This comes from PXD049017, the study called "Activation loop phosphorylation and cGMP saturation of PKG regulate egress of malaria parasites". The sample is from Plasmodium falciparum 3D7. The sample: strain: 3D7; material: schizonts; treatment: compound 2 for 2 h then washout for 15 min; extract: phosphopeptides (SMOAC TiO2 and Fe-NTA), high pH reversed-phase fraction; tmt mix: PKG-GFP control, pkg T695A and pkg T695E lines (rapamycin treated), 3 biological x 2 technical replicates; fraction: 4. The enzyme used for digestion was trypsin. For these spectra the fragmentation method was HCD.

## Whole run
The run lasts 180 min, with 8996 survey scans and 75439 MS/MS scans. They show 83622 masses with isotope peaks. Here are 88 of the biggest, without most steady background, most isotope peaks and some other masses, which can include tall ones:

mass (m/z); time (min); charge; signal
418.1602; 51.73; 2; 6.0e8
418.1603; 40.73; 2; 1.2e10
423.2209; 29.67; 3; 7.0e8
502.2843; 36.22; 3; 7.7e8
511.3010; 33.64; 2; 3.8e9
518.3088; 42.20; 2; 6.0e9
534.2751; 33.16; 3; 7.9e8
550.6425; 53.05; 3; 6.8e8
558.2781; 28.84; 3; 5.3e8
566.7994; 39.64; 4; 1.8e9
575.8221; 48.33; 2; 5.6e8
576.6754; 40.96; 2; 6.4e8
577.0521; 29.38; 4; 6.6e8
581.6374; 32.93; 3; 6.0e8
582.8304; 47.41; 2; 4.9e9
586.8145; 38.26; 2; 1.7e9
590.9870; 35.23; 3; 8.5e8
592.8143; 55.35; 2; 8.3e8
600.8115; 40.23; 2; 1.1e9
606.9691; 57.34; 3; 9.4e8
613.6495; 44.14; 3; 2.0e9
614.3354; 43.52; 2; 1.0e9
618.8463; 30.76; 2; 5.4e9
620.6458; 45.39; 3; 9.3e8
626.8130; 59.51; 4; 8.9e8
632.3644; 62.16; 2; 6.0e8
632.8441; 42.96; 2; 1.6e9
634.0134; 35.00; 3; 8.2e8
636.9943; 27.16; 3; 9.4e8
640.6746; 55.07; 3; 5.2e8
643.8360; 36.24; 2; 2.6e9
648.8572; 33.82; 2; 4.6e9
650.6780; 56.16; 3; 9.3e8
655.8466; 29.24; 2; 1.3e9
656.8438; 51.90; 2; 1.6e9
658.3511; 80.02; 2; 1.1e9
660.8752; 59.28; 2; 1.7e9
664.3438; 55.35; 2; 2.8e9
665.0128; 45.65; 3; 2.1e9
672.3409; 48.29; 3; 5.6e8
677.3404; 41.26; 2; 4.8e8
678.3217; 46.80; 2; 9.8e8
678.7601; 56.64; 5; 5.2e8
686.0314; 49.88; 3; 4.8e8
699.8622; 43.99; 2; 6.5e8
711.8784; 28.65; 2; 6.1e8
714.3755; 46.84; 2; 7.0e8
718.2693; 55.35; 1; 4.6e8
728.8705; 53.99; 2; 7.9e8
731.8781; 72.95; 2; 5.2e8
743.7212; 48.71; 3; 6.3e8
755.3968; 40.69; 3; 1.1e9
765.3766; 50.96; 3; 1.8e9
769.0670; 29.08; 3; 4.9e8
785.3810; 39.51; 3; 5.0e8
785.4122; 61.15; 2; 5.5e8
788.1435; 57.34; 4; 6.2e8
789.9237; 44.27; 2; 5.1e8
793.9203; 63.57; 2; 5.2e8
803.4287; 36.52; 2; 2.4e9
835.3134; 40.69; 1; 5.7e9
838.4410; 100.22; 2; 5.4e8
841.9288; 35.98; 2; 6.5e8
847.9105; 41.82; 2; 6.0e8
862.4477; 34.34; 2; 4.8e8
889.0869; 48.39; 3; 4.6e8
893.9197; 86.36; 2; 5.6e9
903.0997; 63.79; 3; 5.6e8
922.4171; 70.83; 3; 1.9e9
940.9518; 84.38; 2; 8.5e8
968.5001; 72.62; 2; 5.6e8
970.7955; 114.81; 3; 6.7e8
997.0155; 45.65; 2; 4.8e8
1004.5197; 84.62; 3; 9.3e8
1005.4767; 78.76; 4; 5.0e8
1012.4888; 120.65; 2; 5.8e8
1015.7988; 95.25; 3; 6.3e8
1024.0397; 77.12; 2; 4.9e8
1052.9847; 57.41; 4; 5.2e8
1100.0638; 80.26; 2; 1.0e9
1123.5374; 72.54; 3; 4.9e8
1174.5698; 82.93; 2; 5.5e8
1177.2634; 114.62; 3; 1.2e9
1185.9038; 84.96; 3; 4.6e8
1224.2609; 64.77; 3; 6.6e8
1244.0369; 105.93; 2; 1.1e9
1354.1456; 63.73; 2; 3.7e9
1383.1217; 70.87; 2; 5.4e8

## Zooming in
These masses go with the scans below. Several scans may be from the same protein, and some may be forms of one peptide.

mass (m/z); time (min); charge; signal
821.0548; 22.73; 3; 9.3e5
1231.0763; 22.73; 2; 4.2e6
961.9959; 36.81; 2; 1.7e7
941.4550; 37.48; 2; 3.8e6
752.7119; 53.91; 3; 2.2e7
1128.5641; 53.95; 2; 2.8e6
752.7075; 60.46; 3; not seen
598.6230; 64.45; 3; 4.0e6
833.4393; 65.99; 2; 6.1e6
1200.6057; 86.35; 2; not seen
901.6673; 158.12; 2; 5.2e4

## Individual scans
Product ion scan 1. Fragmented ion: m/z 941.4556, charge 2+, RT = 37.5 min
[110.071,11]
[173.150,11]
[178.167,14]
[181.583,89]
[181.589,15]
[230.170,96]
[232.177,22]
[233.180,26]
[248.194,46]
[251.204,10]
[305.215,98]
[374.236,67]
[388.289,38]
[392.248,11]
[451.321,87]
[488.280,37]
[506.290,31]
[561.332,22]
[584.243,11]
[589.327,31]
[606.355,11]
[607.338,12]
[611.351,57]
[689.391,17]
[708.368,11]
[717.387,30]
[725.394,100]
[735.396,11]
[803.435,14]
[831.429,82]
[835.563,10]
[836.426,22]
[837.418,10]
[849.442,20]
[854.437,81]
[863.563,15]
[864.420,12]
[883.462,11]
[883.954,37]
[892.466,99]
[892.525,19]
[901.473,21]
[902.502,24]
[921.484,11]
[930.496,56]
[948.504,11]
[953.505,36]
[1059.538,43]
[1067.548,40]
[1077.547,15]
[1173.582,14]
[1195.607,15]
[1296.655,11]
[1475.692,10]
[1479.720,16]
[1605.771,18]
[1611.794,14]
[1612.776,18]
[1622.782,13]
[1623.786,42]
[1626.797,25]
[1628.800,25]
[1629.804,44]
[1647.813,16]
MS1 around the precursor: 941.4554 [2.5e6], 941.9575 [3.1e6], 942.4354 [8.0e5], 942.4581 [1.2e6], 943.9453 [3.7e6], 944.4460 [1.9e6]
Candidate sequences: {"(+304.21)-SNT(+79.97)QNVENC(+57.02)K(+304.21)": "medium, 75%", "(+304.21)-S(+79.97)NTQNVENC(+57.02)K(+304.21)": "very low, 25%"}
From: Calpain (PF3D7_1362400, A0A5K1K8Q4)
Assigned peaks (best match): y3 = 725.394; parent-H3PO4++ = 892.466; whole tag = 305.215; y1 = 451.321; b5-H3PO4 = 831.429; y4 = 854.437; y2 = 611.351; b6-H3PO4 = 930.496; b7-H3PO4 = 1059.538; y6 = 1067.548; b2-H2O = 488.280; y5 = 953.505; b2 = 506.290; b3-H3PO4 = 589.327; b4-H3PO4 = 717.387; y4-H2O = 836.426; y7 = 1195.607; b8-H3PO4 = 1173.582; y3-NH3 = 708.368; b1 = 392.248; y4-NH3 = 837.418

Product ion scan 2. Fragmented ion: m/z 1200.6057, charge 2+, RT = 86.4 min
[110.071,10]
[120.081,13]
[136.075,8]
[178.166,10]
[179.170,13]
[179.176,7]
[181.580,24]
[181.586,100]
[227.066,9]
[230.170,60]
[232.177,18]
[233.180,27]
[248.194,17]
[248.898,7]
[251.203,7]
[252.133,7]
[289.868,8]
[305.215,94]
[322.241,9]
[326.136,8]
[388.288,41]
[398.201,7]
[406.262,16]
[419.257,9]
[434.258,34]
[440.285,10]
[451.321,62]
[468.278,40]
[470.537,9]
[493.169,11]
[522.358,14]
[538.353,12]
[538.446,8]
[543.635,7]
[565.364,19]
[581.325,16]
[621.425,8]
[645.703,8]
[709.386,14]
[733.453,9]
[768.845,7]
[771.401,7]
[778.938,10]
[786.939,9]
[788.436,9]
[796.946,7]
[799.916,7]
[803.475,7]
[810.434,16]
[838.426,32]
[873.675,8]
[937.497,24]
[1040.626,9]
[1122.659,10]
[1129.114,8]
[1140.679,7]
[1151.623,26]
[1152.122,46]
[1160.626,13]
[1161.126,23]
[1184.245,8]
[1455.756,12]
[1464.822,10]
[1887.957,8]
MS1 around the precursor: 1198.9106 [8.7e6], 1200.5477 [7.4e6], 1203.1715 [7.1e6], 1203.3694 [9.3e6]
Candidate sequences: {"(+304.21)-EFQEVNERFS(+79.97)EVAK(+304.21)": "high, 99%"}
From: Plasmodium RESA N-terminal domain-containing protein (PF3D7_0532300, Q8I3F1)
Assigned peaks: whole tag = 305.215; y1 = 451.321; parent-H3PO4++ isotope = 1152.122; b1 = 434.258; b4 = 838.426; parent-H3PO4++ = 1151.623; b5 = 937.497; b2 = 581.325; a4 = 810.434; a1 = 406.262; y2 = 522.358; b3 = 709.386; F immonium = 120.081; y10-H3PO4 = 1464.822; y7-H3PO4 = 1122.659; y3 = 621.425

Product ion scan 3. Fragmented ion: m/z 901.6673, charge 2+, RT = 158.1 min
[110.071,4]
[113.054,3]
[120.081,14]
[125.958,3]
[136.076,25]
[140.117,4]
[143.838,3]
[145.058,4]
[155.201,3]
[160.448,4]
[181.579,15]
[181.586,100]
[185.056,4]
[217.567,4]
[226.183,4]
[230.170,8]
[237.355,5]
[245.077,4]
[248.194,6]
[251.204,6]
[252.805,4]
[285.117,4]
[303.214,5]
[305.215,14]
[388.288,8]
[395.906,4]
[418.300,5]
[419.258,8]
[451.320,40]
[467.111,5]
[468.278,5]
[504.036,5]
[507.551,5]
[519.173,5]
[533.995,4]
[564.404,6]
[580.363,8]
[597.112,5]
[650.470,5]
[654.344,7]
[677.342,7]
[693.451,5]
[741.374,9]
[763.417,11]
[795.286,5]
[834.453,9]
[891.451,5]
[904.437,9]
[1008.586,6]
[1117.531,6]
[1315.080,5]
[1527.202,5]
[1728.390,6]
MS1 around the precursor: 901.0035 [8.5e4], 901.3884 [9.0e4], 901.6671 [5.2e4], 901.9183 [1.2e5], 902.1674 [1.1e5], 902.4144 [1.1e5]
Candidate sequences: unassigned

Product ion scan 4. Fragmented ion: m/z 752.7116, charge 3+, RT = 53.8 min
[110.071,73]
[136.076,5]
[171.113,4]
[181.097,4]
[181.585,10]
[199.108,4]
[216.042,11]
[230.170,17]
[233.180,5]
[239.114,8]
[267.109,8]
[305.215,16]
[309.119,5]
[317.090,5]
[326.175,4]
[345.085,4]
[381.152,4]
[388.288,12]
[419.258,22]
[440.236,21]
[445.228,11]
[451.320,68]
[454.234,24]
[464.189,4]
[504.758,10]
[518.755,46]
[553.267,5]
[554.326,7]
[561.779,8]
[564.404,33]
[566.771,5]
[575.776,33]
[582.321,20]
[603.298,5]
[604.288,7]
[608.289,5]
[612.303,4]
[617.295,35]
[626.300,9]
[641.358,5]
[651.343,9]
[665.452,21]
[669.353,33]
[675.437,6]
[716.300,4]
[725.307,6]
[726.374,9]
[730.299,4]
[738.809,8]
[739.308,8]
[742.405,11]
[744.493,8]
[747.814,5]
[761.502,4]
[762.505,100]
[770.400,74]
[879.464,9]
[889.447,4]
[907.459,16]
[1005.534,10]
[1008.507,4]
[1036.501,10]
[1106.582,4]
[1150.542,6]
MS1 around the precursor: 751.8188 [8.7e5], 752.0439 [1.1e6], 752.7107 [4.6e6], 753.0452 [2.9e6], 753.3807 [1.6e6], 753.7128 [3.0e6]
Candidate sequences: {"(+304.21)-NYSTHENTY(+79.97)PTLK(+304.21)": "fairly high, 95%"}
From: Plasmodium RESA N-terminal domain-containing protein (PF3D7_0532300, Q8I3F1)
Assigned peaks: y4 = 762.505; b4 = 770.400; H immonium = 110.071; y1 = 451.320; b6++ = 518.755; b8-H2O++ = 617.295; b3 = 669.353; y2 = 564.404; b7++ = 575.776; b5++ = 454.234; b1 = 419.258; y3 = 665.452; b2 = 582.321; whole tag = 305.215; b5 = 907.459; b5-H2O++ = 445.228; a4 = 742.405; Y(ph) immonium = 216.042; b6 = 1036.501; y5 = 1005.534; b8++ = 626.300; b3-H2O = 651.343; a5 = 879.464; y4-H2O = 744.493; b9-NH3++ = 739.308; internal HE = 267.109; b9-H2O++ = 738.809; internal TH = 239.114; a2 = 554.326; b7 = 1150.542; b9++ = 747.814; Y immonium = 136.076; a3 = 641.358; b7-H2O++ = 566.771; internal TY(+79.97)-CO = 317.090; internal PT = 199.108; internal TY(+79.97) = 345.085; y6 = 1106.582; internal PT-H2O = 181.097; internal HEN = 381.152; internal PT-CO = 171.113; a6 = 1008.507; b5-H2O = 889.447

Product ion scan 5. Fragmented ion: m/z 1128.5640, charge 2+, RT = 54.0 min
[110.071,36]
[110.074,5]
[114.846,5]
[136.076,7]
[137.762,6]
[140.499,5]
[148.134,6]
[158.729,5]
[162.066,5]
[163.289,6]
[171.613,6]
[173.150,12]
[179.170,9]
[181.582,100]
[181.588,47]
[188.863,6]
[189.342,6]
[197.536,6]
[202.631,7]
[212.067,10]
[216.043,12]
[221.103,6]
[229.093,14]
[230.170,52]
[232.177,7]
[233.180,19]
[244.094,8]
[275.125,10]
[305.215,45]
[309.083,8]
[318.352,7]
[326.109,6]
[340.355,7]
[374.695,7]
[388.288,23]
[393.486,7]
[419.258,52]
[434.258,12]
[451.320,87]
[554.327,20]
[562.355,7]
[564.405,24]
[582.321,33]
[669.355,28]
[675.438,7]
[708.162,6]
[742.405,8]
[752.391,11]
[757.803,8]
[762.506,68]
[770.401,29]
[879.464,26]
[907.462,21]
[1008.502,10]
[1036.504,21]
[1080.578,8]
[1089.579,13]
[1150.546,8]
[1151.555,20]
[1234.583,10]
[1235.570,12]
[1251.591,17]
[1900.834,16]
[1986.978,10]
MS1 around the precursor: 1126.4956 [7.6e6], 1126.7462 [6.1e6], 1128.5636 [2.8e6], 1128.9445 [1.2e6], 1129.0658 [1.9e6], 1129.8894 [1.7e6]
The same neutral mass as scan 4, at another charge and at about the same time. The peaks in common include scan 4's b3, b4, b5, b6, b7, y1, y2 and y4.
Candidate sequences: {"(+304.21)-NYSTHENTY(+79.97)PTLK(+304.21)": "fairly high, 95%"}
From: Plasmodium RESA N-terminal domain-containing protein (PF3D7_0532300, Q8I3F1)
Assigned peaks: y1 = 451.320; y4 = 762.506; b1 = 419.258; whole tag = 305.215; H immonium = 110.071; b2 = 582.321; b4 = 770.401; b3 = 669.355; a5 = 879.464; y2 = 564.405; b6 = 1036.504; b5 = 907.462; a2 = 554.327; b8 = 1251.591; Y(ph) immonium = 216.043; b4-H2O = 752.391; a6 = 1008.502; b7 = 1150.546; internal EN = 244.094; a4 = 742.405; Y immonium = 136.076

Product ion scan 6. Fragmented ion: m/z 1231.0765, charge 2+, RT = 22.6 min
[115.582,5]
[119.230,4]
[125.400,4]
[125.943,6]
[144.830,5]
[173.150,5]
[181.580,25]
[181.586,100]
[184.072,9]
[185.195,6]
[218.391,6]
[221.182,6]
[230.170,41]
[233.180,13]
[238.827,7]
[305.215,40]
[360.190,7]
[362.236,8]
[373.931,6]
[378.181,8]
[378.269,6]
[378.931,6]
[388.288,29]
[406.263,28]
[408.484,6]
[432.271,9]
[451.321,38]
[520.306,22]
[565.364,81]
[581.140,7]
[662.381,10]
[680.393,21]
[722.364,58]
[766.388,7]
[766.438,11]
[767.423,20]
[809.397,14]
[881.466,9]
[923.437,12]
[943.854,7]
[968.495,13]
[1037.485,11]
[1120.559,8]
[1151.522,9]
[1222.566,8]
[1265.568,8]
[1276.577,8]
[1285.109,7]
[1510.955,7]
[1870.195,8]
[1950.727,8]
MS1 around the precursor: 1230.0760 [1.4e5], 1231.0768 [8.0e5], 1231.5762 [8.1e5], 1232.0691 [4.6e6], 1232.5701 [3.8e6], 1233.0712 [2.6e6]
Candidate sequences: {"(+304.21)-TNSDSNNNNNNSNSN(+0.98)NK(+304.21)": "fairly high, 95%"}
From: ubiquitinyl hydrolase 1 (PF3D7_0403500, Q8I1Z5)
Assigned peaks: y2 = 565.364; b4 = 722.364; whole tag = 305.215; y1 = 451.321; b1 = 406.263; b2 = 520.306; y3 = 680.393; y4 = 767.423; b5 = 809.397; y6 = 968.495; b6 = 923.437; b7 = 1037.485; y3-H2O = 662.381; b8 = 1151.522; y5 = 881.466; parent-NH3++ = 1222.566; b9 = 1265.568; a1 = 378.269

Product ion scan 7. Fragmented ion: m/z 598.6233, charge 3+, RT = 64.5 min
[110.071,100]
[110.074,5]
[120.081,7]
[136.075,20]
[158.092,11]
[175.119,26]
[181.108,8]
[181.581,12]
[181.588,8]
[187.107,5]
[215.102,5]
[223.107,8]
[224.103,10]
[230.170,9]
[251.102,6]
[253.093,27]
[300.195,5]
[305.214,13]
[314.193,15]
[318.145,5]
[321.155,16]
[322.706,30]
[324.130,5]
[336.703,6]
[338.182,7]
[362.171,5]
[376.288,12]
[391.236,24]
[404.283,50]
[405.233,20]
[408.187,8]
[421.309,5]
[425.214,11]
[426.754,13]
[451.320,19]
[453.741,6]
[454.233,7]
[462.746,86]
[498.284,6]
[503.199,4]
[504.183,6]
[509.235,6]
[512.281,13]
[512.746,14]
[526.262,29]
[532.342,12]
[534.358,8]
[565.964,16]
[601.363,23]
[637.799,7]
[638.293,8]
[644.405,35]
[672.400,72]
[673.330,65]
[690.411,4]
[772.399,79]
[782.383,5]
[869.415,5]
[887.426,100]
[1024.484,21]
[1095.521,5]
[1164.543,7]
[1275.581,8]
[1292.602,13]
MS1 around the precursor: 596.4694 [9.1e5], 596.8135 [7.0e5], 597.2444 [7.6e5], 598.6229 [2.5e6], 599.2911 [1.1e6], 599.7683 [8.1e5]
Candidate sequences: {"(+304.21)-VQS(+79.97)AHDVFTSYR": "high, 99%"}
From: Calpain (PF3D7_1362400, A0A5K1K8Q4)
Assigned peaks: H immonium = 110.071; y7 = 887.426; b6-H3PO4++ = 462.746; y6 = 772.399; b4-H3PO4 = 672.400; y5 = 673.330; b1 = 404.283; y4 = 526.262; internal HD = 253.093; y1 = 175.119; b3-H3PO4 = 601.363; y8 = 1024.484; Y immonium = 136.075; b5-H3PO4++ = 405.233; parent-H3PO4+++ = 565.964; y2-NH3 = 321.155; y8++ = 512.746; whole tag = 305.214; b7-H3PO4++ = 512.281; y11-H3PO4 = 1292.602; b2 = 532.342; a1 = 376.288; y3 = 425.214; y1-NH3 = 158.092; y3-NH3 = 408.187; internal SY-CO = 223.107; F immonium = 120.081; y2 = 338.182; y10-H3PO4 = 1164.543; y4-NH3 = 509.235; internal SY = 251.102; y7-H2O = 869.415; y9 = 1095.521; internal AHD = 324.130; internal DV-CO = 187.107; internal DVF = 362.171; internal DV = 215.102

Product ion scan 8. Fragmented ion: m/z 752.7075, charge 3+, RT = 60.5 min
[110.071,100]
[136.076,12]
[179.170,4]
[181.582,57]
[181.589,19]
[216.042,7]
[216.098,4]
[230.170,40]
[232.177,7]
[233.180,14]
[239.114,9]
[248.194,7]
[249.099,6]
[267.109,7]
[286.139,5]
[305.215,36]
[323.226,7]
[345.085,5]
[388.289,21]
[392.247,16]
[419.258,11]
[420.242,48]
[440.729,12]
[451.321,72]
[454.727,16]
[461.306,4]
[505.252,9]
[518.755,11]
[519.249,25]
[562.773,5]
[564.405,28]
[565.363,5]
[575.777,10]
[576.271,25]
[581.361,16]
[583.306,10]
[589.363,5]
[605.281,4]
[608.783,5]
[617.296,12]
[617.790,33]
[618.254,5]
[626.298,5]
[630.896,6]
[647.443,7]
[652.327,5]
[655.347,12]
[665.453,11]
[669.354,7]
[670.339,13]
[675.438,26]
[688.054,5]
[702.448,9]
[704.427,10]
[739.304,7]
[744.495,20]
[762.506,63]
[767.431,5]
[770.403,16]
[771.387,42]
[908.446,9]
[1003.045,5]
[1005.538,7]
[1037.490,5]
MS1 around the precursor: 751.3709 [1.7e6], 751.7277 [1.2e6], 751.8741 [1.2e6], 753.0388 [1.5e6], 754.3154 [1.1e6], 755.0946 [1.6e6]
Same precursor as scan 4, but 7 min later. Shared peaks include that scan's b6++, b7++, b8++, y1, y2, y3, y4 and y5.
Candidate sequences: {"(+304.21)-NYSTHENTY(+79.97)PTLK(+304.21)": "fairly high, 85%", "(+304.21)-NYSTHENT(+79.97)YPTLK(+304.21)": "very low, 5%"}
From: Plasmodium RESA N-terminal domain-containing protein (PF3D7_0532300, Q8I3F1)
Assigned peaks (best match): H immonium = 110.071; y1 = 451.321; y4 = 762.506; whole tag = 305.215; b8-NH3++ = 617.790; y2 = 564.405; y4-H2O = 744.495; b4 = 770.403; Y immonium = 136.076; b8-H2O++ = 617.296; b1 = 419.258; b6++ = 518.755; y3 = 665.453; b7++ = 575.777; internal TH = 239.114; Y(ph) immonium = 216.042; b3 = 669.354; b9-NH3++ = 739.304; y3-H2O = 647.443; internal HE = 267.109; y5 = 1005.538; internal HE-H2O = 249.099; b3-NH3 = 652.327; internal TY(+79.97) = 345.085; b8++ = 626.298; internal NT = 216.098

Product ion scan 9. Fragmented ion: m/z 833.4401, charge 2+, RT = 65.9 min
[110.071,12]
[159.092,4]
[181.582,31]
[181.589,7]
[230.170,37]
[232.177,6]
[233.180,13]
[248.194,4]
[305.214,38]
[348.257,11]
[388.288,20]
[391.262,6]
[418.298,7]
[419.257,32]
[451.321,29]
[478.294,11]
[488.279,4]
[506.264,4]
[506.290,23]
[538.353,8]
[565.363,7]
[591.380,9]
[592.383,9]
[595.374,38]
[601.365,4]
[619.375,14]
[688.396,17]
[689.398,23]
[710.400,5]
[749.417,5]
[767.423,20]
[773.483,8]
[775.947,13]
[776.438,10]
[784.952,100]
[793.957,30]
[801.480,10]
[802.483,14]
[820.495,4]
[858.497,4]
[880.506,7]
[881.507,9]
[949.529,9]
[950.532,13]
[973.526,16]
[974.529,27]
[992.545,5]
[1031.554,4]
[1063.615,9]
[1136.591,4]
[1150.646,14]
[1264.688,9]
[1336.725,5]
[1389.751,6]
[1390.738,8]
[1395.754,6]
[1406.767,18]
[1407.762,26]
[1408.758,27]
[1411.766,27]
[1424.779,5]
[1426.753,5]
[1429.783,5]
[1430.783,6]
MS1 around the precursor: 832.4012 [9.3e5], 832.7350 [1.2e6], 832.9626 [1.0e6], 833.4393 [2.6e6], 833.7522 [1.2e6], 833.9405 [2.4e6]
Candidate sequences: {"(+304.21)-NSLS(+79.97)IDNSK(+304.21)": "fairly high, 95%"}
From: Uncharacterized protein (PF3D7_1453900, Q8IKT9)
Assigned peaks: whole tag = 305.214; b1 = 419.257; y1 = 451.321; b2 = 506.290; y4 = 767.423; b4-H3PO4 = 688.396; b3 = 619.375; a2 = 478.294; b5-H3PO4 = 801.480; y6-H3PO4 = 949.529; a3 = 591.380; y2 = 538.353; y5 = 880.506; a1 = 391.262; y4-H2O = 749.417; b2-H2O = 488.279; b3-H2O = 601.365

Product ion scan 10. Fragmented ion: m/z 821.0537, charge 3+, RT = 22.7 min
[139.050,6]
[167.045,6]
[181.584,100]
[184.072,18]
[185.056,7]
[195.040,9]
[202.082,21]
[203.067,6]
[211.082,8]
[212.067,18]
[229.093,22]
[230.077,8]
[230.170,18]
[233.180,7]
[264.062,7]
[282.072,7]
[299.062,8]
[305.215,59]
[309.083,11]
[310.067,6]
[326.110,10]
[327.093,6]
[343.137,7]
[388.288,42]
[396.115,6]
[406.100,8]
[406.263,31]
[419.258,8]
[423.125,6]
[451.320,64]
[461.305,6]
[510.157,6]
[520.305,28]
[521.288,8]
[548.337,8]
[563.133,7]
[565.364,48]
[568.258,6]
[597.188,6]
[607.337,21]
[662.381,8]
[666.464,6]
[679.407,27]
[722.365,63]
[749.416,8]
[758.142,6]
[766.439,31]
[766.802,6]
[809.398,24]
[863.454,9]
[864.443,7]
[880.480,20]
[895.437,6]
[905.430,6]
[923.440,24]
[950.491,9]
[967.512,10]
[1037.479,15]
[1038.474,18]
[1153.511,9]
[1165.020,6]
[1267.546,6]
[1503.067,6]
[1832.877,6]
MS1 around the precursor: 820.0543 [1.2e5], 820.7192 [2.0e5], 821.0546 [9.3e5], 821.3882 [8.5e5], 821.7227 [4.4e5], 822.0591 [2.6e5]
Candidate sequences: {"(+304.21)-TNSDSNNNN(+0.98)NNSNSNNK(+304.21)": "very low, 25%", "(+304.21)-TNSDSNNNNN(+0.98)NSNSNNK(+304.21)": "very low, 20%", "(+304.21)-TNSDSNNNNNN(+0.98)SNSNNK(+304.21)": "very low, 15%", "(+304.21)-TNSDSNNN(+0.98)NNNSNSNNK(+304.21)": "very low, 15%"}
From: ubiquitinyl hydrolase 1 (PF3D7_0403500, Q8I1Z5), if the peptide is right
Assigned peaks (best match): y1 = 451.320; b4 = 722.365; whole tag = 305.215; y2 = 565.364; b1 = 406.263; y4 = 766.439; b2 = 520.305; y3 = 679.407; b5 = 809.398; b6 = 923.440; internal NN = 229.093; internal NS = 202.082; b3 = 607.337; y5 = 880.480; b7 isotope = 1038.474; internal NS-H2O = 184.072; b7 = 1037.479; y6 = 967.512; y6-NH3 = 950.491; y5-NH3 = 863.454; y2-NH3 = 548.337; y4-NH3 = 749.416; internal NN(+0.98) = 230.077; y3-NH3 = 662.381; internal NNN = 343.137; internal SD-H2O = 185.056; b6-H2O = 905.430; internal SD = 203.067

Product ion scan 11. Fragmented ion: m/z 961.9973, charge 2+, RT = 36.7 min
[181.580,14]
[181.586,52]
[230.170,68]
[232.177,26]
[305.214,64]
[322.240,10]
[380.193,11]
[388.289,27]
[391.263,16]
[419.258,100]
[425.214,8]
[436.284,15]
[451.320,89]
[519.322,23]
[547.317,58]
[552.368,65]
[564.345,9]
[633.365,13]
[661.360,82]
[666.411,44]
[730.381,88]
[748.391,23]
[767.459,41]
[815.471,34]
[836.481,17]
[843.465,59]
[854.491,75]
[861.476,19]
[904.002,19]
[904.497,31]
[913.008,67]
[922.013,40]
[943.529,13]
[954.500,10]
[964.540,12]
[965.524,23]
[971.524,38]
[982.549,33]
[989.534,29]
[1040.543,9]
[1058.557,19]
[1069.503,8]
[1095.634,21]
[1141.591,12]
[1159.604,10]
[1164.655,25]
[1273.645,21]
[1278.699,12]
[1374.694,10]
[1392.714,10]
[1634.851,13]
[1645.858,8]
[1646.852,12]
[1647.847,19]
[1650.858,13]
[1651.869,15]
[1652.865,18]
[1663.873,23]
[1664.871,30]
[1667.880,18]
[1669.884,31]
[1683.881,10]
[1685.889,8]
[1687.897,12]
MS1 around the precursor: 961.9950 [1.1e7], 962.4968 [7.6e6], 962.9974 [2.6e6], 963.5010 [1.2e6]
Candidate sequences: {"(+304.21)-NQNS(+79.97)LQSTNTK(+304.21)": "high, 98%"}
From: Tetratricopeptide repeat protein, putative (PF3D7_0213500, O96215)
Assigned peaks: b1 = 419.258; y1 = 451.320; b4-H3PO4 = 730.381; b3 = 661.360; y5 = 854.491; parent-H3PO4++ = 913.008; y2 = 552.368; whole tag = 305.214; b5-H3PO4 = 843.465; b2 = 547.317; y3 = 666.411; y4 = 767.459; b6-H3PO4 = 971.524; y6 = 982.549; y8-H3PO4 = 1164.655; y6-NH3 = 965.524; a2 = 519.322; b9-H3PO4 = 1273.645; y7 = 1095.634; b7-H3PO4 = 1058.557; y5-H2O = 836.481; a1 = 391.263; a3 = 633.365; y9-H3PO4 = 1278.699; y6-H2O = 964.540; b8-H3PO4 = 1159.604; b10-H3PO4 = 1374.694; b6 = 1069.503

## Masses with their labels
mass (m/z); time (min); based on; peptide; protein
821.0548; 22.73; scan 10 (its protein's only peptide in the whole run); (+304.21)-TNSDSNNNN(+0.98)NNSNSNNK(+304.21) (only a guess); ubiquitinyl hydrolase 1 (Q8I1Z5), if the peptide is right (rests on one peptide)
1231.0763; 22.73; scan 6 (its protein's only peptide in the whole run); (+304.21)-TNSDSNNNNNNSNSN(+0.98)NK(+304.21); ubiquitinyl hydrolase 1 (Q8I1Z5) (rests on one peptide)
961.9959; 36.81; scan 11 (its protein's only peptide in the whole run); (+304.21)-NQNS(+79.97)LQSTNTK(+304.21); Tetratricopeptide repeat protein, putative (O96215) (rests on one peptide)
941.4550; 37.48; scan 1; (+304.21)-SNT(+79.97)QNVENC(+57.02)K(+304.21) (site uncertain); Calpain (A0A5K1K8Q4)
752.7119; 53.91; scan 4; (+304.21)-NYSTHENTY(+79.97)PTLK(+304.21); Plasmodium RESA N-terminal domain-containing protein (Q8I3F1)
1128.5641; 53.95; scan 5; (+304.21)-NYSTHENTY(+79.97)PTLK(+304.21); Plasmodium RESA N-terminal domain-containing protein (Q8I3F1)
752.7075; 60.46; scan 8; (+304.21)-NYSTHENTY(+79.97)PTLK(+304.21) (site uncertain); Plasmodium RESA N-terminal domain-containing protein (Q8I3F1)
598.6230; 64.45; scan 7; (+304.21)-VQS(+79.97)AHDVFTSYR; Calpain (A0A5K1K8Q4)
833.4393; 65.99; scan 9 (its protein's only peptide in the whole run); (+304.21)-NSLS(+79.97)IDNSK(+304.21); Uncharacterized protein (Q8IKT9) (rests on one peptide)
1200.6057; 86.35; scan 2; (+304.21)-EFQEVNERFS(+79.97)EVAK(+304.21); Plasmodium RESA N-terminal domain-containing protein (Q8I3F1)
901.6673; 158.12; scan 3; no label; -

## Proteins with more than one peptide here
- Scans 1 and 7: 2 peptides of Calpain (PF3D7_1362400, A0A5K1K8Q4). These scans cover residues 255-266 and 1611-1620 of its 2048 residues.
- Scans 2, 4, 5 and 8: 2 peptides of Plasmodium RESA N-terminal domain-containing protein (PF3D7_0532300, Q8I3F1). These scans cover residues 339-351 and 450-463 of its 509 residues.